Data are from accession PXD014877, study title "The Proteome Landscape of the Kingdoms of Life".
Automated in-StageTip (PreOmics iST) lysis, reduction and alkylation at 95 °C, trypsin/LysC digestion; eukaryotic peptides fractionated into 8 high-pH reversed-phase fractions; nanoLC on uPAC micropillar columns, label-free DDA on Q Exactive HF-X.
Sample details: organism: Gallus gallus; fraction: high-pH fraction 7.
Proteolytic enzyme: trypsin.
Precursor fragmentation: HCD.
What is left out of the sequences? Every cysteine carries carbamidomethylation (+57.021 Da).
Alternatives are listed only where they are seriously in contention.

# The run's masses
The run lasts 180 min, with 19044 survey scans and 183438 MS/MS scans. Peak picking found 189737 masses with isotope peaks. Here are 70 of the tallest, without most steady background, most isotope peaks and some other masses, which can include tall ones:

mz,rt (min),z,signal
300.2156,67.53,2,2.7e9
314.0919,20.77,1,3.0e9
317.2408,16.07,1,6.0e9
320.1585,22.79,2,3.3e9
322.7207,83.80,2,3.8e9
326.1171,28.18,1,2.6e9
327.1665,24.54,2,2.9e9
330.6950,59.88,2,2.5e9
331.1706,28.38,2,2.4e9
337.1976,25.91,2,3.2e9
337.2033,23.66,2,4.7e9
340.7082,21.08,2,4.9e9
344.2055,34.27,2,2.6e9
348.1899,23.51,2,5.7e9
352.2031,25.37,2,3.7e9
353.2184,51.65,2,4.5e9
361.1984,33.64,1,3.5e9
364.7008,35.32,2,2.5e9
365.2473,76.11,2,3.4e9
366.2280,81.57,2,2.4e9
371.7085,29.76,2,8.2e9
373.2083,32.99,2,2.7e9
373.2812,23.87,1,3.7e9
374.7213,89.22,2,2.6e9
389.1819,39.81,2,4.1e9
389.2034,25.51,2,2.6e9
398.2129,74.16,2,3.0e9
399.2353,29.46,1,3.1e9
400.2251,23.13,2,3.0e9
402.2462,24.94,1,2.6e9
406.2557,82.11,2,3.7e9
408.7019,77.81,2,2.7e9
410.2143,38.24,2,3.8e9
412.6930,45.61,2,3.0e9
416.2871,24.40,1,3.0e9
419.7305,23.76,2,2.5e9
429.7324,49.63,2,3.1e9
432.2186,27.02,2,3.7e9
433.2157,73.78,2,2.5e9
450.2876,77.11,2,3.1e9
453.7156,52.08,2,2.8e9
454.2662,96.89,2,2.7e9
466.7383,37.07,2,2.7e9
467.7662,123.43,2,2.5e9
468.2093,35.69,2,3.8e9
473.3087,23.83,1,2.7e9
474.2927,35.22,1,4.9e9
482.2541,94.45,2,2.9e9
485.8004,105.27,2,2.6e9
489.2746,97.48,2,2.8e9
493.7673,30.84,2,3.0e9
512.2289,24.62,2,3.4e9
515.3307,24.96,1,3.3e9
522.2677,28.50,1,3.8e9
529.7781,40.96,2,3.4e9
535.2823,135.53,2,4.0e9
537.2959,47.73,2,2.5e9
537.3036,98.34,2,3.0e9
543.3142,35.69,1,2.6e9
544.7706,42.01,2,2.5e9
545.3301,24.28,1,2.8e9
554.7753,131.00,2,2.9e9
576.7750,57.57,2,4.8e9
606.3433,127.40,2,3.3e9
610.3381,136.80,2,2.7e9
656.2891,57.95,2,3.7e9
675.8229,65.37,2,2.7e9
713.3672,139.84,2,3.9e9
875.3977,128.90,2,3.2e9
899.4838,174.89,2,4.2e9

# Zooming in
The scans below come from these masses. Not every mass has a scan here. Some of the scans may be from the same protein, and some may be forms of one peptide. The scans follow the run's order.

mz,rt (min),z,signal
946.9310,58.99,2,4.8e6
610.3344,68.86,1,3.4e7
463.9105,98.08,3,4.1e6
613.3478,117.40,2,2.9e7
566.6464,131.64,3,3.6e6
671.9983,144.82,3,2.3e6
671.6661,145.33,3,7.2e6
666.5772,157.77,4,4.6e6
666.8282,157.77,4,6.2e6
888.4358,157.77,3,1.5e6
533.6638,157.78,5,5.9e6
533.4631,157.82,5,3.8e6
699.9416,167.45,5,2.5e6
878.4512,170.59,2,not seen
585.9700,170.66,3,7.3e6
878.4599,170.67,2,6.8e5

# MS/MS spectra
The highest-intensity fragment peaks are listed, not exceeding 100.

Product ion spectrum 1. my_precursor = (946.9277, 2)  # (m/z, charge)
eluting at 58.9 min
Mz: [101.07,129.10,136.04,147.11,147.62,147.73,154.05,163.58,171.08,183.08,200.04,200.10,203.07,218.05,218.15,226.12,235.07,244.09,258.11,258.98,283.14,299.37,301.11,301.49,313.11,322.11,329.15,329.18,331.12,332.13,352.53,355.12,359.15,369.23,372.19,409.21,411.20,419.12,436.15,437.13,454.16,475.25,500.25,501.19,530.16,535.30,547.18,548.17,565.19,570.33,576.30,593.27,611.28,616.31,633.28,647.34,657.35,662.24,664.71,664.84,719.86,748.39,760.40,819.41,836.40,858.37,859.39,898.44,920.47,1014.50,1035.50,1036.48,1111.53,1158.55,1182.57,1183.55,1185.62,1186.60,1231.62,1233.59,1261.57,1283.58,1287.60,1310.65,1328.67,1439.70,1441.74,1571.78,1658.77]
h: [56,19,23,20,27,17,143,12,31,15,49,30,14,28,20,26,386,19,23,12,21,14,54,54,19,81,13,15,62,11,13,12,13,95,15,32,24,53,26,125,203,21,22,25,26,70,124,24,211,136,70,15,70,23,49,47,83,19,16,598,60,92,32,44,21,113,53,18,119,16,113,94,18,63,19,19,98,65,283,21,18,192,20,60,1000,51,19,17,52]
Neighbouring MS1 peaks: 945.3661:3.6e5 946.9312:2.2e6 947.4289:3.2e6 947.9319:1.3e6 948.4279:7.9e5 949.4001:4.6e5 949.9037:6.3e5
Assignments:
m/z 101.07: immonium Q
m/z 129.10: y1-H2O
m/z 147.11: y1
m/z 171.08: b2-CH4SO
m/z 200.10: QA internal
m/z 203.07: SD internal
m/z 218.15: y2
m/z 226.12: QP internal
m/z 235.07: b2
m/z 244.09: DQ internal
m/z 258.11: b3-CH4SO
m/z 313.11: SDQ-H2O internal
m/z 322.11: b3
m/z 329.15: EQA internal
m/z 329.18: y3-NH3
m/z 331.12: SDQ internal
m/z 409.21: PPVD internal
m/z 419.12: b4-H2O
m/z 437.13: b4
m/z 475.25: y4
m/z 547.18: b5-H2O
m/z 548.17: b5-NH3
m/z 565.19: b5
m/z 576.30: y5
m/z 616.31: y12^2
m/z 647.34: y6
m/z 662.24: b6
m/z 664.84: y13^2
m/z 719.86: y14-H2O^2
m/z 748.39: y7
m/z 819.41: y8
m/z 858.37: b8
m/z 920.47: y9
m/z 1035.50: y10
m/z 1231.62: y12
m/z 1310.65: y13-H2O
m/z 1328.67: y13
m/z 1439.70: y14-NH3
m/z 1571.78: y15
m/z 1658.77: y16
Best hit: SM[+15.9949]SDQPPVDTATATEQAK
Reliability: 99%

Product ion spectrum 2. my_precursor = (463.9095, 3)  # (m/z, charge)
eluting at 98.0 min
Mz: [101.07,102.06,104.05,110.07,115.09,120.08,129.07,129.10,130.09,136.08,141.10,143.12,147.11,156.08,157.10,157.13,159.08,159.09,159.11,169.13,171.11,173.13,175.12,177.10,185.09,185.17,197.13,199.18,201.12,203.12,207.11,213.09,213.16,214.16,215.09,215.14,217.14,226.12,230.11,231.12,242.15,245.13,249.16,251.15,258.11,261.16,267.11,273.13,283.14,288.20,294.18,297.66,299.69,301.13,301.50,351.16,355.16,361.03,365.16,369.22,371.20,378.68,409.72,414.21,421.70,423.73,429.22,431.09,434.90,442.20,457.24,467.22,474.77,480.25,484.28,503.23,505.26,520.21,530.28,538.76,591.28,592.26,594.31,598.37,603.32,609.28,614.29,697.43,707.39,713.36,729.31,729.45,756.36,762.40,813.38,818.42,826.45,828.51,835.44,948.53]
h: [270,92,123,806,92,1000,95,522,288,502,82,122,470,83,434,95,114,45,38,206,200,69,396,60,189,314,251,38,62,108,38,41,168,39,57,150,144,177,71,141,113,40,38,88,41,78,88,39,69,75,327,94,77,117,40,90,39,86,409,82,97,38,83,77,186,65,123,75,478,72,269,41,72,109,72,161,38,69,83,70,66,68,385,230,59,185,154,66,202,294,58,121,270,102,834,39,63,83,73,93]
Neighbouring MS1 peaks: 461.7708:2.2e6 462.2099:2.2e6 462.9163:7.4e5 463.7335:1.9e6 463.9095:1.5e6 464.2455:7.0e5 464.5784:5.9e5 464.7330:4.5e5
Assignments:
m/z 101.07: immonium Q
m/z 102.06: immonium E
m/z 110.07: immonium H
m/z 120.08: immonium F
m/z 129.10: y1-H2O
m/z 130.09: y1-NH3
m/z 136.08: immonium Y
m/z 147.11: y1
m/z 157.10: a2
m/z 185.09: b2
m/z 294.18: y2
m/z 297.66: y4^2
m/z 355.16: PQE internal
m/z 409.72: y6-NH3^2
m/z 414.21: LHY internal
m/z 434.90: y10^3
m/z 442.20: b4
m/z 457.24: y3
m/z 474.77: y7^2
m/z 484.28: ELQL internal
m/z 530.28: y8-H2O^2
m/z 594.31: y4
m/z 603.32: y9^2
m/z 707.39: y5
m/z 818.42: y6-NH3
m/z 835.44: y6
m/z 948.53: y7
Best hit: SPQELQLHYFK
Reliability: 99%

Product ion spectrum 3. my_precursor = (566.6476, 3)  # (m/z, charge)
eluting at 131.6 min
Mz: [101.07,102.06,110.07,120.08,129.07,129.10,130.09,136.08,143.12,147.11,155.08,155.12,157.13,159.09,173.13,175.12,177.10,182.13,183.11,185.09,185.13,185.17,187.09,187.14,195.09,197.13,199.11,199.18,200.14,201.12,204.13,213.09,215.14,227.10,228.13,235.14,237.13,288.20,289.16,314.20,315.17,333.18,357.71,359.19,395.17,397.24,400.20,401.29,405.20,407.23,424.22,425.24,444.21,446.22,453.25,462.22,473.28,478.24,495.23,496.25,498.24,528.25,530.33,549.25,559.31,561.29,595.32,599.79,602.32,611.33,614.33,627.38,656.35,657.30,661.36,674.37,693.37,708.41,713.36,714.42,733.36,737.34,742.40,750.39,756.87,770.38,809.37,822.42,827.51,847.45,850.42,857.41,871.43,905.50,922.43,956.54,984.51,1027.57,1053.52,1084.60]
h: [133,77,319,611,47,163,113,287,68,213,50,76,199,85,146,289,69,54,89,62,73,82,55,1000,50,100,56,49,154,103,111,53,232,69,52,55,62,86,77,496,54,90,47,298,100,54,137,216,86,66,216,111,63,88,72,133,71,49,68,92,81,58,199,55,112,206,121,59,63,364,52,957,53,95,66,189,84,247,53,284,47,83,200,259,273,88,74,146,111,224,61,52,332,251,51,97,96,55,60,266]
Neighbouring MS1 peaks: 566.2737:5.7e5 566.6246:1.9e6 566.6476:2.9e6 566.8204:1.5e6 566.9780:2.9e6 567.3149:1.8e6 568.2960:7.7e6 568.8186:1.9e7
Assignments:
m/z 101.07: GA-CO internal
m/z 102.06: immonium E
m/z 110.07: immonium H
m/z 129.07: GA internal
m/z 136.08: immonium Y
m/z 173.13: LS-CO internal
m/z 175.12: y1
m/z 183.11: LS-H2O internal
m/z 185.09: SP internal
m/z 187.14: a2
m/z 195.09: HG internal
m/z 197.13: b2-H2O
m/z 199.11: PE-CO internal
m/z 201.12: LS internal
m/z 215.14: b2
m/z 227.10: PE internal
m/z 237.13: VH internal
m/z 288.20: y2
m/z 314.20: y5^2
m/z 357.71: y6^2
m/z 395.17: HGAE internal
m/z 400.20: YVH internal
m/z 401.29: y3
m/z 530.33: y4
m/z 602.32: y11-H2O^2
m/z 611.33: y11^2
m/z 614.33: b5
m/z 627.38: y5
m/z 714.42: y6
m/z 742.40: b7
m/z 827.51: y7
m/z 871.43: b8
m/z 956.54: y8
m/z 984.51: b9
m/z 1084.60: y10
Best hit: TLYVHGAELSPELLR
Reliability: 99%

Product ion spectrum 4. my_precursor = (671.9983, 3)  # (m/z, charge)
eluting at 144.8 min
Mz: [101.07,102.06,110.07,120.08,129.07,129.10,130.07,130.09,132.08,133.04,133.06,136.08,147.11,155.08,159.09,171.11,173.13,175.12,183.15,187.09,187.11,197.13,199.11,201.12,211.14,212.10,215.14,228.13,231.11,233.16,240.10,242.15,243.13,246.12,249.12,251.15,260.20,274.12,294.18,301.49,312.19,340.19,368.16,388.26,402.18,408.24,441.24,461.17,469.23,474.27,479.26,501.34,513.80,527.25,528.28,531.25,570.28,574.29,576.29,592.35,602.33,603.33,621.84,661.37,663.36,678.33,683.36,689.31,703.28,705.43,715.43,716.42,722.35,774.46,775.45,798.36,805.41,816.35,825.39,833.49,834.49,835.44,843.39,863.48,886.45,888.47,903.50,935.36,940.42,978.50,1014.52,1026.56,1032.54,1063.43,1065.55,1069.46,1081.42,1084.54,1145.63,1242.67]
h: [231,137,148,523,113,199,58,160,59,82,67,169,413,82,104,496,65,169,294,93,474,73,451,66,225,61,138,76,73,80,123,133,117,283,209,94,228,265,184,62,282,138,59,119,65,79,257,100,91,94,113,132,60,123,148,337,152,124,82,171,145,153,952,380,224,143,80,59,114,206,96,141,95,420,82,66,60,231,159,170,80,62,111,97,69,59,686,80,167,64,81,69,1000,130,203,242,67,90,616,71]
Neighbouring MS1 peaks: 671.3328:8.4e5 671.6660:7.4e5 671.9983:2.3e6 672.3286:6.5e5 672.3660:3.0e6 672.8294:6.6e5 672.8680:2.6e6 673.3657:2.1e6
Assignments:
m/z 101.07: immonium Q
m/z 102.06: a1
m/z 110.07: immonium H
m/z 120.08: immonium F
m/z 129.10: y1-H2O
m/z 130.09: y1-NH3
m/z 147.11: y1
m/z 159.09: immonium W
m/z 240.10: b2-H2O
m/z 294.18: y2
m/z 368.16: b3-H2O
m/z 479.26: y4
m/z 592.35: y5
m/z 705.43: y6
m/z 805.41: y13-H2O^2
m/z 833.49: y7
m/z 935.36: b7-H2O
m/z 1063.43: b8-H2O
m/z 1081.42: b8
Best hit: EQQWHDEQVQILNAFK picked at isotope +1
Reliability: 90%

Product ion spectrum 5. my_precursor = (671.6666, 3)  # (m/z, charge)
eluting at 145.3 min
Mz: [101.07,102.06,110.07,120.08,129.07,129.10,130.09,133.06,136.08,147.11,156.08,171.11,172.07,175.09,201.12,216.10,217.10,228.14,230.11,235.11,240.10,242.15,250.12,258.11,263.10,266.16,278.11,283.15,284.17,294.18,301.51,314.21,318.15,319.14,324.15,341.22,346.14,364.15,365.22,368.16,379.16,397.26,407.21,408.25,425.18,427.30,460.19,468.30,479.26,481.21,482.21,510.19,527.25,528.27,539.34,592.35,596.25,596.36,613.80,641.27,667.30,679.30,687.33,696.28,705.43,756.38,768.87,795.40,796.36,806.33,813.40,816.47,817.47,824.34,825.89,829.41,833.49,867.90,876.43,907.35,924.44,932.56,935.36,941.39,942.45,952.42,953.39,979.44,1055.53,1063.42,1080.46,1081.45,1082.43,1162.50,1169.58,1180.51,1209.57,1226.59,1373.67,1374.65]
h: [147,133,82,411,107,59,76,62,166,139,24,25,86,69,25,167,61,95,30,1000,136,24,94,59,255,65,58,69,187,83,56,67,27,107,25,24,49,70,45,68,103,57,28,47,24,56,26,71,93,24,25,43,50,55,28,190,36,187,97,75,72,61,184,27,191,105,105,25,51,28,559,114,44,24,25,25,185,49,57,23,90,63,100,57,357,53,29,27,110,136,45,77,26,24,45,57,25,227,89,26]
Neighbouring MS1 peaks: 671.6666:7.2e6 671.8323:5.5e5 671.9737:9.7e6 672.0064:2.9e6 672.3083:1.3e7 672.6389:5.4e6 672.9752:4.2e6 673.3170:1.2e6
Assignments:
m/z 101.07: immonium Q
m/z 102.06: a1
m/z 110.07: immonium H
m/z 120.08: immonium F
m/z 129.10: y1-H2O
m/z 130.09: y1-NH3
m/z 147.11: y1
m/z 230.11: a2
m/z 240.10: b2-H2O
m/z 258.11: b2
m/z 294.18: y2
m/z 341.22: VQI internal
m/z 365.22: y3
m/z 368.16: b3-H2O
m/z 479.26: y4
m/z 592.35: y5
m/z 705.43: y6
m/z 806.33: b6-H2O
m/z 816.47: y7-NH3
m/z 824.34: b6
m/z 833.49: y7
m/z 932.56: y8
m/z 935.36: b7-H2O
m/z 953.39: b7
m/z 1063.42: b8-H2O
m/z 1081.45: b8
m/z 1162.50: b9-H2O
m/z 1180.51: b9
Best hit: EQQWHDEQVQILNAFK
Reliability: 99%
Apparently also in the isolation window: DFTNYFGNLEGCGAALHK, charge 3, m/z 671.97; its peaks: b2 263.10, y2 284.17, b3 364.15, y3 397.26, y4 468.30, y5 539.34, y6 596.36, y7 756.38, y8 813.40, y9 942.45, y11 1169.58, y12 1226.59, y13 1373.67

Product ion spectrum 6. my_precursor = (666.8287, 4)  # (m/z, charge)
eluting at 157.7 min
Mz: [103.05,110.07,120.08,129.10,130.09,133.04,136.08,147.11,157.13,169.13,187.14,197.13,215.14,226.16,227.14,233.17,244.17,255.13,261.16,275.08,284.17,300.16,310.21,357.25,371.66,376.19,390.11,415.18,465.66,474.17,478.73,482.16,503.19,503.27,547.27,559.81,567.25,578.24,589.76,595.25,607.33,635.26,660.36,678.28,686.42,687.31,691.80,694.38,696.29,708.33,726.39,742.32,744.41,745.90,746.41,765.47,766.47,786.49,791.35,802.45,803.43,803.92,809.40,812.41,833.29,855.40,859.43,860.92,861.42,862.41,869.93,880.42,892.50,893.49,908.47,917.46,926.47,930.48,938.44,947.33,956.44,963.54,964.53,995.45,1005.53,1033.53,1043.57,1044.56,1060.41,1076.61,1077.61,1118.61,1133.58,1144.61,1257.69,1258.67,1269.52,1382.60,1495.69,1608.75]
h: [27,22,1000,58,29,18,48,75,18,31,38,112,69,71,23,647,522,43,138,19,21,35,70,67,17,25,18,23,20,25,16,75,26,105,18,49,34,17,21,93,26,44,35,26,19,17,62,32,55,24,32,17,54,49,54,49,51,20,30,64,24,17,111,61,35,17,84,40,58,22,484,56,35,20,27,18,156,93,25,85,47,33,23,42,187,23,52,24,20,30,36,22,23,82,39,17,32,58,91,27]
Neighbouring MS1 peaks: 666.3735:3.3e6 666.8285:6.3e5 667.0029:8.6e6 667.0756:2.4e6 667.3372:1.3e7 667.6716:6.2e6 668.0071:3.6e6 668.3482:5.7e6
Assignments:
m/z 110.07: immonium H
m/z 129.10: y1-H2O
m/z 130.09: y1-NH3
m/z 136.08: immonium Y
m/z 147.11: y1
m/z 284.17: y2
m/z 465.66: b8-NH3^2
m/z 474.17: b8^2
m/z 503.27: y4-NH3
m/z 578.24: b10-H2O^2
m/z 607.33: y5
m/z 745.90: y14^2
m/z 746.41: y14^2 13C
m/z 802.45: y15^2
m/z 833.29: b7
m/z 892.50: y8
m/z 947.33: b8
m/z 963.54: y9
m/z 1060.41: b9
m/z 1076.61: y10
m/z 1077.61: y10 13C
Best hit: MHDYDGNNLLDGLELATAISHVHK picked at isotope +1
Reliability: 90%

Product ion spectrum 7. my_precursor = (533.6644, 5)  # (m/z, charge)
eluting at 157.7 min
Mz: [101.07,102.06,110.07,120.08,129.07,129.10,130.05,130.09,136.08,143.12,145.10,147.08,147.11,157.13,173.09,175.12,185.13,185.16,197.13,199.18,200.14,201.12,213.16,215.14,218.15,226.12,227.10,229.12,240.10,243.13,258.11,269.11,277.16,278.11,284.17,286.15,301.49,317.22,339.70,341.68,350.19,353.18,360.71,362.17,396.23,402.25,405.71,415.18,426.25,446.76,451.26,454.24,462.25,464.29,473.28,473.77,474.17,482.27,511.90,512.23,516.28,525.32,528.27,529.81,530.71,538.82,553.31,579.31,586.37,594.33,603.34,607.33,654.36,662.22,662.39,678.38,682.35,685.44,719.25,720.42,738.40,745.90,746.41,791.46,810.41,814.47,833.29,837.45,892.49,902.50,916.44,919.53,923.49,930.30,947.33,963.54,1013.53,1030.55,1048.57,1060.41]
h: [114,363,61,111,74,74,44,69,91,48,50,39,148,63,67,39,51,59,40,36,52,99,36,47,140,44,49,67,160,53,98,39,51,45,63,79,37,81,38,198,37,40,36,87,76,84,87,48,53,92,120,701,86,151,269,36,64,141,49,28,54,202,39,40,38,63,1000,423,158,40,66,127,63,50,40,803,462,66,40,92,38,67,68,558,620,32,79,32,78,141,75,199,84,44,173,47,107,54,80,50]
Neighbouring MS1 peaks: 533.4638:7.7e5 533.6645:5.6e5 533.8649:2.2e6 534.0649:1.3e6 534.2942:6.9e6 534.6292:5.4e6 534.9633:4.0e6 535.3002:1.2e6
Assignments:
m/z 102.06: immonium E
m/z 110.07: immonium H
m/z 129.10: y1-H2O
m/z 130.09: y1-NH3
m/z 136.08: immonium Y
m/z 147.11: y1
m/z 269.11: b2
m/z 284.17: y2
m/z 360.71: y6^2
m/z 396.23: y7^2
m/z 415.18: DGLE internal
m/z 446.76: y8^2
m/z 474.17: b8^2
m/z 482.27: y9^2
m/z 529.81: y10-H2O^2
m/z 530.71: b9^2
m/z 538.82: y10^2
m/z 594.33: y11-H2O^2
m/z 603.34: y11^2
m/z 607.33: y5
m/z 662.22: b5
m/z 719.25: b6
m/z 720.42: y6
m/z 745.90: y14^2
m/z 833.29: b7
m/z 892.49: y8
m/z 930.30: b8-NH3
m/z 947.33: b8
m/z 963.54: y9
m/z 1060.41: b9
Best hit: MHDYDGNNLLDGLELATAISHVHK picked at isotope +1
Reliability: 99%

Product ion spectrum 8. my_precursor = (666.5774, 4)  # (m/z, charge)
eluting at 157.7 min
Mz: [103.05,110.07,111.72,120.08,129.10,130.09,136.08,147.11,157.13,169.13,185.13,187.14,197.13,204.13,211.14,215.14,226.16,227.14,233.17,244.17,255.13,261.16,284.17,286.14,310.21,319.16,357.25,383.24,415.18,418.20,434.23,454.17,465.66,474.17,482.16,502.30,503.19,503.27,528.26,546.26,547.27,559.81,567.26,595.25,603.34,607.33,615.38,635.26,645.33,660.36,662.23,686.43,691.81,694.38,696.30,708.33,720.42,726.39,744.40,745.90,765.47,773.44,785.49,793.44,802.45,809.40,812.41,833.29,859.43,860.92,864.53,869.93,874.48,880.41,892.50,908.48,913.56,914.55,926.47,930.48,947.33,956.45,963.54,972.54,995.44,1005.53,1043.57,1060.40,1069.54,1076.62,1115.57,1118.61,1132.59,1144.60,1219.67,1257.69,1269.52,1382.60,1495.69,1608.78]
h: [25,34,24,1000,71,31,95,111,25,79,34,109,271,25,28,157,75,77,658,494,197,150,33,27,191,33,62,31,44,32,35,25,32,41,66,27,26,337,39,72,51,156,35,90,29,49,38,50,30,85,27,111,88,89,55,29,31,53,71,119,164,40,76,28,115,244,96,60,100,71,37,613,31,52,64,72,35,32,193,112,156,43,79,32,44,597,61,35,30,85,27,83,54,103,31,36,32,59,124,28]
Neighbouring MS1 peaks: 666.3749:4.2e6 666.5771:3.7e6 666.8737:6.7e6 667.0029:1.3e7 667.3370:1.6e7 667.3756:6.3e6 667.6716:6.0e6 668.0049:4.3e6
Assignments:
m/z 110.07: immonium H
m/z 129.10: y1-H2O
m/z 130.09: y1-NH3
m/z 136.08: immonium Y
m/z 147.11: y1
m/z 284.17: y2
m/z 383.24: y3
m/z 465.66: b8-NH3^2
m/z 474.17: b8^2
m/z 503.27: y4-NH3
m/z 603.34: y11^2
m/z 607.33: y5
m/z 662.23: b5
m/z 720.42: y6
m/z 745.90: y14^2
m/z 773.44: y7-H2O
m/z 793.44: y15-H2O^2
m/z 802.45: y15^2
m/z 833.29: b7
m/z 874.48: y8-H2O
m/z 892.50: y8
m/z 947.33: b8
m/z 963.54: y9
m/z 1076.62: y10
Best hit: MHDYDGNNLLDGLELATAISHVHK
Reliability: 99%
Apparently also in the isolation window: ITLPVDFITADK, charge 2, m/z 666.87; its peaks: b2 215.14, y4 434.23, y6 694.38, y7 809.40, y8 908.48, y9 1005.53, y10 1118.61, y11 1219.67

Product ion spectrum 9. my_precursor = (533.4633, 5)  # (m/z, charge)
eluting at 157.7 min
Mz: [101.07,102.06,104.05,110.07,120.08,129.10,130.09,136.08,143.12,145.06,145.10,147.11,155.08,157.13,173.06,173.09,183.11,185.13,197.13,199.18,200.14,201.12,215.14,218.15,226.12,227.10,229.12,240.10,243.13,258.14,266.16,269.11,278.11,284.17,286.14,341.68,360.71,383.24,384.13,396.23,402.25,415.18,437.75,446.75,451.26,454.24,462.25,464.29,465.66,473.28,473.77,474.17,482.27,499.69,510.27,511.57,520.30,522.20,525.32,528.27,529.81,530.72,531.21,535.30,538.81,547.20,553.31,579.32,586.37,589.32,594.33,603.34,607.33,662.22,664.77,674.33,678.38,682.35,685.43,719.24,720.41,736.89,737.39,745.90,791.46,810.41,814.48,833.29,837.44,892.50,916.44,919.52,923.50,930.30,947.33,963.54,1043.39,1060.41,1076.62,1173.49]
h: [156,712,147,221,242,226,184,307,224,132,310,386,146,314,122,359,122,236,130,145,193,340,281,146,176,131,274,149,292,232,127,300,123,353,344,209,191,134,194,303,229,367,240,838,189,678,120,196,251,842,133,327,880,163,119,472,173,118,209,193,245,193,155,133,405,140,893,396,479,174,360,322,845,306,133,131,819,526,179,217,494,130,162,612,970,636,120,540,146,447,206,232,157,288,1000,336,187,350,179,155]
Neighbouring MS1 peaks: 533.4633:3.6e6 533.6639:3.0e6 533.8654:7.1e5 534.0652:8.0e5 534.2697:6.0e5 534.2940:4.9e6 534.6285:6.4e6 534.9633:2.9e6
The same neutral mass as scan 8, at another charge and at about the same time. Shared peaks include scan 8's y3, y5, y6, y8, y9, y10, y11^2 and y14^2.
Assignments:
m/z 102.06: immonium E
m/z 104.05: immonium M
m/z 110.07: immonium H
m/z 129.10: y1-H2O
m/z 130.09: y1-NH3
m/z 136.08: immonium Y
m/z 145.06: DG-CO internal
m/z 145.10: AT-CO internal
m/z 147.11: y1
m/z 155.08: AT-H2O internal
m/z 157.13: LA-CO internal
m/z 173.06: DG internal
m/z 173.09: AT internal
m/z 183.11: IS-H2O internal
m/z 185.13: LA internal
m/z 201.12: IS internal
m/z 215.14: LE-CO internal
m/z 229.12: LD internal
m/z 243.13: LE internal
m/z 266.16: y2-H2O
m/z 269.11: b2
m/z 284.17: y2
m/z 286.14: LDG internal
m/z 360.71: y6^2
m/z 383.24: y3
m/z 384.13: b3
m/z 396.23: y7^2
m/z 415.18: DGLE internal
m/z 437.75: y8-H2O^2
m/z 446.75: y8^2
m/z 465.66: b8-NH3^2
m/z 474.17: b8^2
m/z 482.27: y9^2
m/z 520.30: y4
m/z 522.20: b9-NH3^2
m/z 529.81: y10-H2O^2
m/z 530.72: b9^2
m/z 535.30: y15^3
m/z 538.81: y10^2
m/z 547.20: b4
m/z 589.32: y5-H2O
m/z 594.33: y11-H2O^2
m/z 603.34: y11^2
m/z 607.33: y5
m/z 662.22: b5
m/z 664.77: b12-NH3^2
m/z 719.24: b6
m/z 720.41: y6
m/z 736.89: y14-H2O^2
m/z 737.39: y14-NH3^2
m/z 745.90: y14^2
m/z 791.46: y7
m/z 833.29: b7
m/z 892.50: y8
m/z 930.30: b8-NH3
m/z 947.33: b8
m/z 963.54: y9
m/z 1043.39: b9-NH3
m/z 1060.41: b9
m/z 1076.62: y10
m/z 1173.49: b10
Best hit: MHDYDGNNLLDGLELATAISHVHK
Reliability: 99%
Apparently also in the isolation window: REPAVEQLVDFVAK, charge 3, m/z 534.30; its peaks: y2 218.15, b4 454.24, y4 464.29, b5 553.31, y5 579.32, y6 678.38, b6 682.35, b7 810.41, y8 919.52, b8 923.50

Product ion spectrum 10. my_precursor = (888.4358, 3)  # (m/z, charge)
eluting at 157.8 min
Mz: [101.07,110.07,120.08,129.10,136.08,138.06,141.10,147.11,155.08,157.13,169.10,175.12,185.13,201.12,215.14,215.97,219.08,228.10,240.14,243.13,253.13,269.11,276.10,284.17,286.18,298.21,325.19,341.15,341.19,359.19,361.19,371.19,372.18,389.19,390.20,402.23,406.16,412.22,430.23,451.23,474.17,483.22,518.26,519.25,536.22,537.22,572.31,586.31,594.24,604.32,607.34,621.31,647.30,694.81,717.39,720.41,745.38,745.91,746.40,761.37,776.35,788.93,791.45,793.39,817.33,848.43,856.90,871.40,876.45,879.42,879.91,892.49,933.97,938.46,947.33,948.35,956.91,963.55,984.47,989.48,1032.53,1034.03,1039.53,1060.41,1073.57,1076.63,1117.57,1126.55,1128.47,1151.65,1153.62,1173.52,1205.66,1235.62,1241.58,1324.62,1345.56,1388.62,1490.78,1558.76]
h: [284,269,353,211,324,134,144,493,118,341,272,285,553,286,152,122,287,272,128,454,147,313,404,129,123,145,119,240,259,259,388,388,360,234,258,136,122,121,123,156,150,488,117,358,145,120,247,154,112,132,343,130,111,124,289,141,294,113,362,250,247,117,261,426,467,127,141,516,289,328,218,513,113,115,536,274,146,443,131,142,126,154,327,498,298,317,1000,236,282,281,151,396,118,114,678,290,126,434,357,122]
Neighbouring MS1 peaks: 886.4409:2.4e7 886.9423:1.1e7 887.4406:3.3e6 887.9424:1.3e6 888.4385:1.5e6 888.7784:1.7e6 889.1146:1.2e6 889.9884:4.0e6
The same neutral mass as scan 8, in a different charge state and at about the same time. Recurring here: that scan's y1, y2, y5, y6, y8, y9, y10 and y14^2.
Assignments:
m/z 110.07: immonium H
m/z 129.10: y1-H2O
m/z 136.08: immonium Y
m/z 147.11: y1
m/z 269.11: b2
m/z 284.17: y2
m/z 286.18: LAT internal
m/z 474.17: b8^2
m/z 607.34: y5
m/z 720.41: y6
m/z 745.91: y14^2
m/z 791.45: y7
m/z 892.49: y8
m/z 947.33: b8
m/z 963.55: y9
m/z 1060.41: b9
m/z 1076.63: y10
m/z 1173.52: b10
m/z 1205.66: y11
m/z 1345.56: b12
m/z 1490.78: y14
Best hit: MHDYDGNNLLDGLELATAISHVHK
Reliability: 99%

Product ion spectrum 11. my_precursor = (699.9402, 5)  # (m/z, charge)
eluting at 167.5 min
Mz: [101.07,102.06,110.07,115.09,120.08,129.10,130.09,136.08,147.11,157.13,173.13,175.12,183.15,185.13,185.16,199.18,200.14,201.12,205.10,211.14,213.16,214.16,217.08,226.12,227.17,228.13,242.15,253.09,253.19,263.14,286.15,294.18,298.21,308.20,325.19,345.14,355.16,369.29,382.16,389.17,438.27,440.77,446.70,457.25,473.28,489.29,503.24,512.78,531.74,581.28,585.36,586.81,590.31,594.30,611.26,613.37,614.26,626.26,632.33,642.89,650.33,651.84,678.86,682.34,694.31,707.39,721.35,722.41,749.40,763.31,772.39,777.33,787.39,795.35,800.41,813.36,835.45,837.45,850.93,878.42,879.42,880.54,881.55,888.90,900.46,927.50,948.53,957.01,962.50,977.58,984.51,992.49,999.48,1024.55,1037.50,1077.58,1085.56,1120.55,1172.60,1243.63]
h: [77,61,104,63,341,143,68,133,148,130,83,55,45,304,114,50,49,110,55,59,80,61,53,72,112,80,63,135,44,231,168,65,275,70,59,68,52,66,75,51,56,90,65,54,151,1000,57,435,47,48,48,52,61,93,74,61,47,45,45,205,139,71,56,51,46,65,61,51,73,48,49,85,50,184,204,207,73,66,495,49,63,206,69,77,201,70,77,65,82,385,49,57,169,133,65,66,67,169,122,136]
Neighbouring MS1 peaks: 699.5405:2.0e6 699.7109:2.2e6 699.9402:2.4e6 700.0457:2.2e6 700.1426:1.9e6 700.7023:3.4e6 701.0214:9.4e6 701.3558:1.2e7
Assignments:
m/z 101.07: immonium Q
m/z 102.06: immonium E
m/z 110.07: immonium H
m/z 120.08: immonium F
m/z 129.10: y1-H2O
m/z 130.09: y1-NH3
m/z 136.08: immonium Y
m/z 147.11: y1
m/z 253.09: b2
m/z 294.18: y2
m/z 382.16: b6^2
m/z 457.25: y3
m/z 503.24: b8^2
m/z 531.74: b9^2
m/z 581.28: b10^2
m/z 594.30: y4
m/z 626.26: b5
m/z 651.84: y10^2
m/z 707.39: y5
m/z 763.31: b6
m/z 835.45: y6
m/z 879.42: b15^2
m/z 948.53: y7
m/z 1037.50: y17-NH3^2
m/z 1077.58: y8
Best hit: DHIMEHLEGVIEKPESEMSPQELQLHYFK picked at isotope +2
Reliability: 95%

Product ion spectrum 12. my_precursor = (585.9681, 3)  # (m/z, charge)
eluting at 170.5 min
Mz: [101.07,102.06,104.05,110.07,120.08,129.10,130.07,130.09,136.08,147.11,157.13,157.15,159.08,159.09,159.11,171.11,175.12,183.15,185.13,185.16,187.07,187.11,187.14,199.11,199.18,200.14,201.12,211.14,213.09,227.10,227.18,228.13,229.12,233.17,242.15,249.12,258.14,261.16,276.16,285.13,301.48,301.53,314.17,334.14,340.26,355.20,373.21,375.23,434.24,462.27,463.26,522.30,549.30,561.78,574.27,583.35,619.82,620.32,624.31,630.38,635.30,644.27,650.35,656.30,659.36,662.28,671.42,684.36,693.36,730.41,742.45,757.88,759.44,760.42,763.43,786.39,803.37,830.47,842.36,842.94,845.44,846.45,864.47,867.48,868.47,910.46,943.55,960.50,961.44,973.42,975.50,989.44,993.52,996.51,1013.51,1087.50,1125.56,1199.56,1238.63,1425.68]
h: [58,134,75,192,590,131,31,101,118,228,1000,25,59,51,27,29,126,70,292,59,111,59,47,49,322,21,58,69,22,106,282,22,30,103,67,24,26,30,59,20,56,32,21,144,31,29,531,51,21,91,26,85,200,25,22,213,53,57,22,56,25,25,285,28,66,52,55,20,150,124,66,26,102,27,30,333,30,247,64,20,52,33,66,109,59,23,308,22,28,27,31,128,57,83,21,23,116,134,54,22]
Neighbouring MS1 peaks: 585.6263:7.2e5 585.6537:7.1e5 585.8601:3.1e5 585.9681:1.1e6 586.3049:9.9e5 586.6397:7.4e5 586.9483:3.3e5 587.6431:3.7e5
Assignments:
m/z 102.06: immonium E
m/z 110.07: immonium H
m/z 120.08: immonium F
m/z 129.10: y1-H2O
m/z 130.07: y2-NH3^2
m/z 130.09: y1-NH3
m/z 147.11: y1
m/z 157.13: a2
m/z 159.08: GE-CO internal
m/z 171.11: LG internal
m/z 183.15: PL-CO internal
m/z 185.13: b2
m/z 187.07: GE internal
m/z 187.11: y3^2
m/z 199.11: PE-CO internal
m/z 211.14: PL internal
m/z 227.10: PE internal
m/z 233.17: FL-CO internal
m/z 242.15: b3
m/z 258.14: y2-H2O
m/z 261.16: FL internal
m/z 276.16: y2
m/z 285.13: HF internal
m/z 334.14: GEF internal
m/z 355.20: y3-H2O
m/z 373.21: y3
m/z 434.24: y7^2
m/z 583.35: y5
m/z 619.82: y10^2
m/z 620.32: y10^2 13C
m/z 684.36: y11-H2O^2
m/z 693.36: y11^2
m/z 730.41: y6
m/z 757.88: y12^2
m/z 786.39: y13^2
m/z 842.94: y14^2
m/z 867.48: y7
m/z 996.51: y8
m/z 1125.56: y9
m/z 1238.63: y10
Best hit: ALGEFLEEHFPLPEK
Reliability: 99%

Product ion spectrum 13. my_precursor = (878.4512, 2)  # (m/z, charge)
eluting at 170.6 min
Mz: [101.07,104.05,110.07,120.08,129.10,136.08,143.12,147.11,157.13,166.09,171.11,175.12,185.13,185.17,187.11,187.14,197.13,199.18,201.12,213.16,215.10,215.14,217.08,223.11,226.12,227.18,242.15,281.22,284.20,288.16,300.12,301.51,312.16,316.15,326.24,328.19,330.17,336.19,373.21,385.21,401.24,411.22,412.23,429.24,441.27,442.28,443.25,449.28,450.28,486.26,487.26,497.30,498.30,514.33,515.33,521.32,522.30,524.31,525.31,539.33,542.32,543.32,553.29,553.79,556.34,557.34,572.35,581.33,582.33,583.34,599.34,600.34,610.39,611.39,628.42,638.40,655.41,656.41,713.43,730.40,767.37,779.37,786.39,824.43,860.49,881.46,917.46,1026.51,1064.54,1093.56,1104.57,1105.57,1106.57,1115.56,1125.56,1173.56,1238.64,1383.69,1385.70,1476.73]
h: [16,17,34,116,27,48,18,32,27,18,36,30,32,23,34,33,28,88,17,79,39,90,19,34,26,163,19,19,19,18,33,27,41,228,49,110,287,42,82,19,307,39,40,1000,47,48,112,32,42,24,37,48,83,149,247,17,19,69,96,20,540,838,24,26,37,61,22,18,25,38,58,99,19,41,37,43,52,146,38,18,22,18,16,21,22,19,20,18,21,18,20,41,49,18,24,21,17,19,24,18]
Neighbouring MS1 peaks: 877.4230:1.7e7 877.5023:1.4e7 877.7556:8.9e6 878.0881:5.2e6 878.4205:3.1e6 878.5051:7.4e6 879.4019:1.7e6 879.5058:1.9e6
The same neutral mass as scan 12, in a different charge state and at about the same time. Shared peaks include that scan's b2, b3, y1, y3, y5, y9, y10 and y13^2.
Assignments:
m/z 110.07: immonium H
m/z 120.08: immonium F
m/z 129.10: y1-H2O
m/z 147.11: y1
m/z 157.13: a2
m/z 185.13: b2
m/z 242.15: b3
m/z 373.21: y3
m/z 583.34: y5
m/z 786.39: y13^2
m/z 1125.56: y9
m/z 1173.56: b10
m/z 1238.64: y10
m/z 1383.69: b12
m/z 1385.70: y11
Best hit: ALGEFLEEHFPLPEK
Reliability: 80%

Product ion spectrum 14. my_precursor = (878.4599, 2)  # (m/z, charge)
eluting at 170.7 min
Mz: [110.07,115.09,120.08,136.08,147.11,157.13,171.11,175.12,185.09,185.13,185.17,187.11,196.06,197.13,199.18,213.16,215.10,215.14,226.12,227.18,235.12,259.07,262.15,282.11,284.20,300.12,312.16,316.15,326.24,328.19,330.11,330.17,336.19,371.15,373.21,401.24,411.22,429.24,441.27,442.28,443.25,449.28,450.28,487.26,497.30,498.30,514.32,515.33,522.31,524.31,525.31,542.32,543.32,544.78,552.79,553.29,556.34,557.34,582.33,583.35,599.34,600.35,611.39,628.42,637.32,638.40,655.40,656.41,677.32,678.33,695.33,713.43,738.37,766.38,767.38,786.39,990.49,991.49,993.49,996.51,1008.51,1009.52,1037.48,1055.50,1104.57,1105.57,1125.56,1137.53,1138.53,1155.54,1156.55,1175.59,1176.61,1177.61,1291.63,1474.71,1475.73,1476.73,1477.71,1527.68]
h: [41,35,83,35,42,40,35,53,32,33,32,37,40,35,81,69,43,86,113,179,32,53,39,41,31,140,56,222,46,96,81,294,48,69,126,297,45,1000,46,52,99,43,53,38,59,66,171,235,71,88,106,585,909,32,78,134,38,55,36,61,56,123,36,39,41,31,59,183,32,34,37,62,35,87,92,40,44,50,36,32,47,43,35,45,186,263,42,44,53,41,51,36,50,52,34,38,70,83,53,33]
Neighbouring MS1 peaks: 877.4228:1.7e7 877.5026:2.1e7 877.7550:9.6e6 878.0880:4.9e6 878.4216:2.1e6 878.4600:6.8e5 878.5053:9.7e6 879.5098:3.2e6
The same neutral mass and time as scan 12, whose b2, y3, y3^2, y5, y8, y9 and y13^2 recur. So this is probably the same peptide, though this scan can't settle it alone.
Assignments: no assignments
Best hit: not identified

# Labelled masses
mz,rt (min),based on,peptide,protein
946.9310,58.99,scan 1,SM[+15.9949]SDQPPVDTATATEQAK,NELFE
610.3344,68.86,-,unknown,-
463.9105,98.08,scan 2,SPQELQLHYFK,MCFD2
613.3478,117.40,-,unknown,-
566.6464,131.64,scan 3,TLYVHGAELSPELLR,NELFE
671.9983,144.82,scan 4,EQQWHDEQVQILNAFK picked at isotope +1,CENPK
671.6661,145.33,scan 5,EQQWHDEQVQILNAFK,CENPK
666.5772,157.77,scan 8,MHDYDGNNLLDGLELATAISHVHK,MCFD2
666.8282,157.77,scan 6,MHDYDGNNLLDGLELATAISHVHK picked at isotope +1,MCFD2
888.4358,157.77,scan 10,MHDYDGNNLLDGLELATAISHVHK,MCFD2
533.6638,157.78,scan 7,MHDYDGNNLLDGLELATAISHVHK picked at isotope +1,MCFD2
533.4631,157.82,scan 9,MHDYDGNNLLDGLELATAISHVHK,MCFD2
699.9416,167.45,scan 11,DHIMEHLEGVIEKPESEMSPQELQLHYFK picked at isotope +2,MCFD2
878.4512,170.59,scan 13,ALGEFLEEHFPLPEK (uncertain),"CENPK, if the peptide is right"
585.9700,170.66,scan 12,ALGEFLEEHFPLPEK,CENPK
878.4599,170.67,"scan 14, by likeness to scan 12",ALGEFLEEHFPLPEK,CENPK

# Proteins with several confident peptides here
- Scans 1 and 3: 2 peptides of Negative elongation factor E (NELFE, A0A3Q2UGX9). These scans cover residues 50-67 and 202-216 of its 314 residues.
- Scans 2, 6, 7, 8, 9, 10 and 11: 3 peptides of Multiple coagulation factor deficiency 2 (MCFD2, Q5ZJB5). These scans cover residues 47-99 of its 143 residues.
- Scans 4, 5 and 12: 2 peptides of Centromere protein K (CENPK, Q1T7C1). These scans cover residues 115-130 and 169-183 of its 260 residues. Scan 13 may belong here too.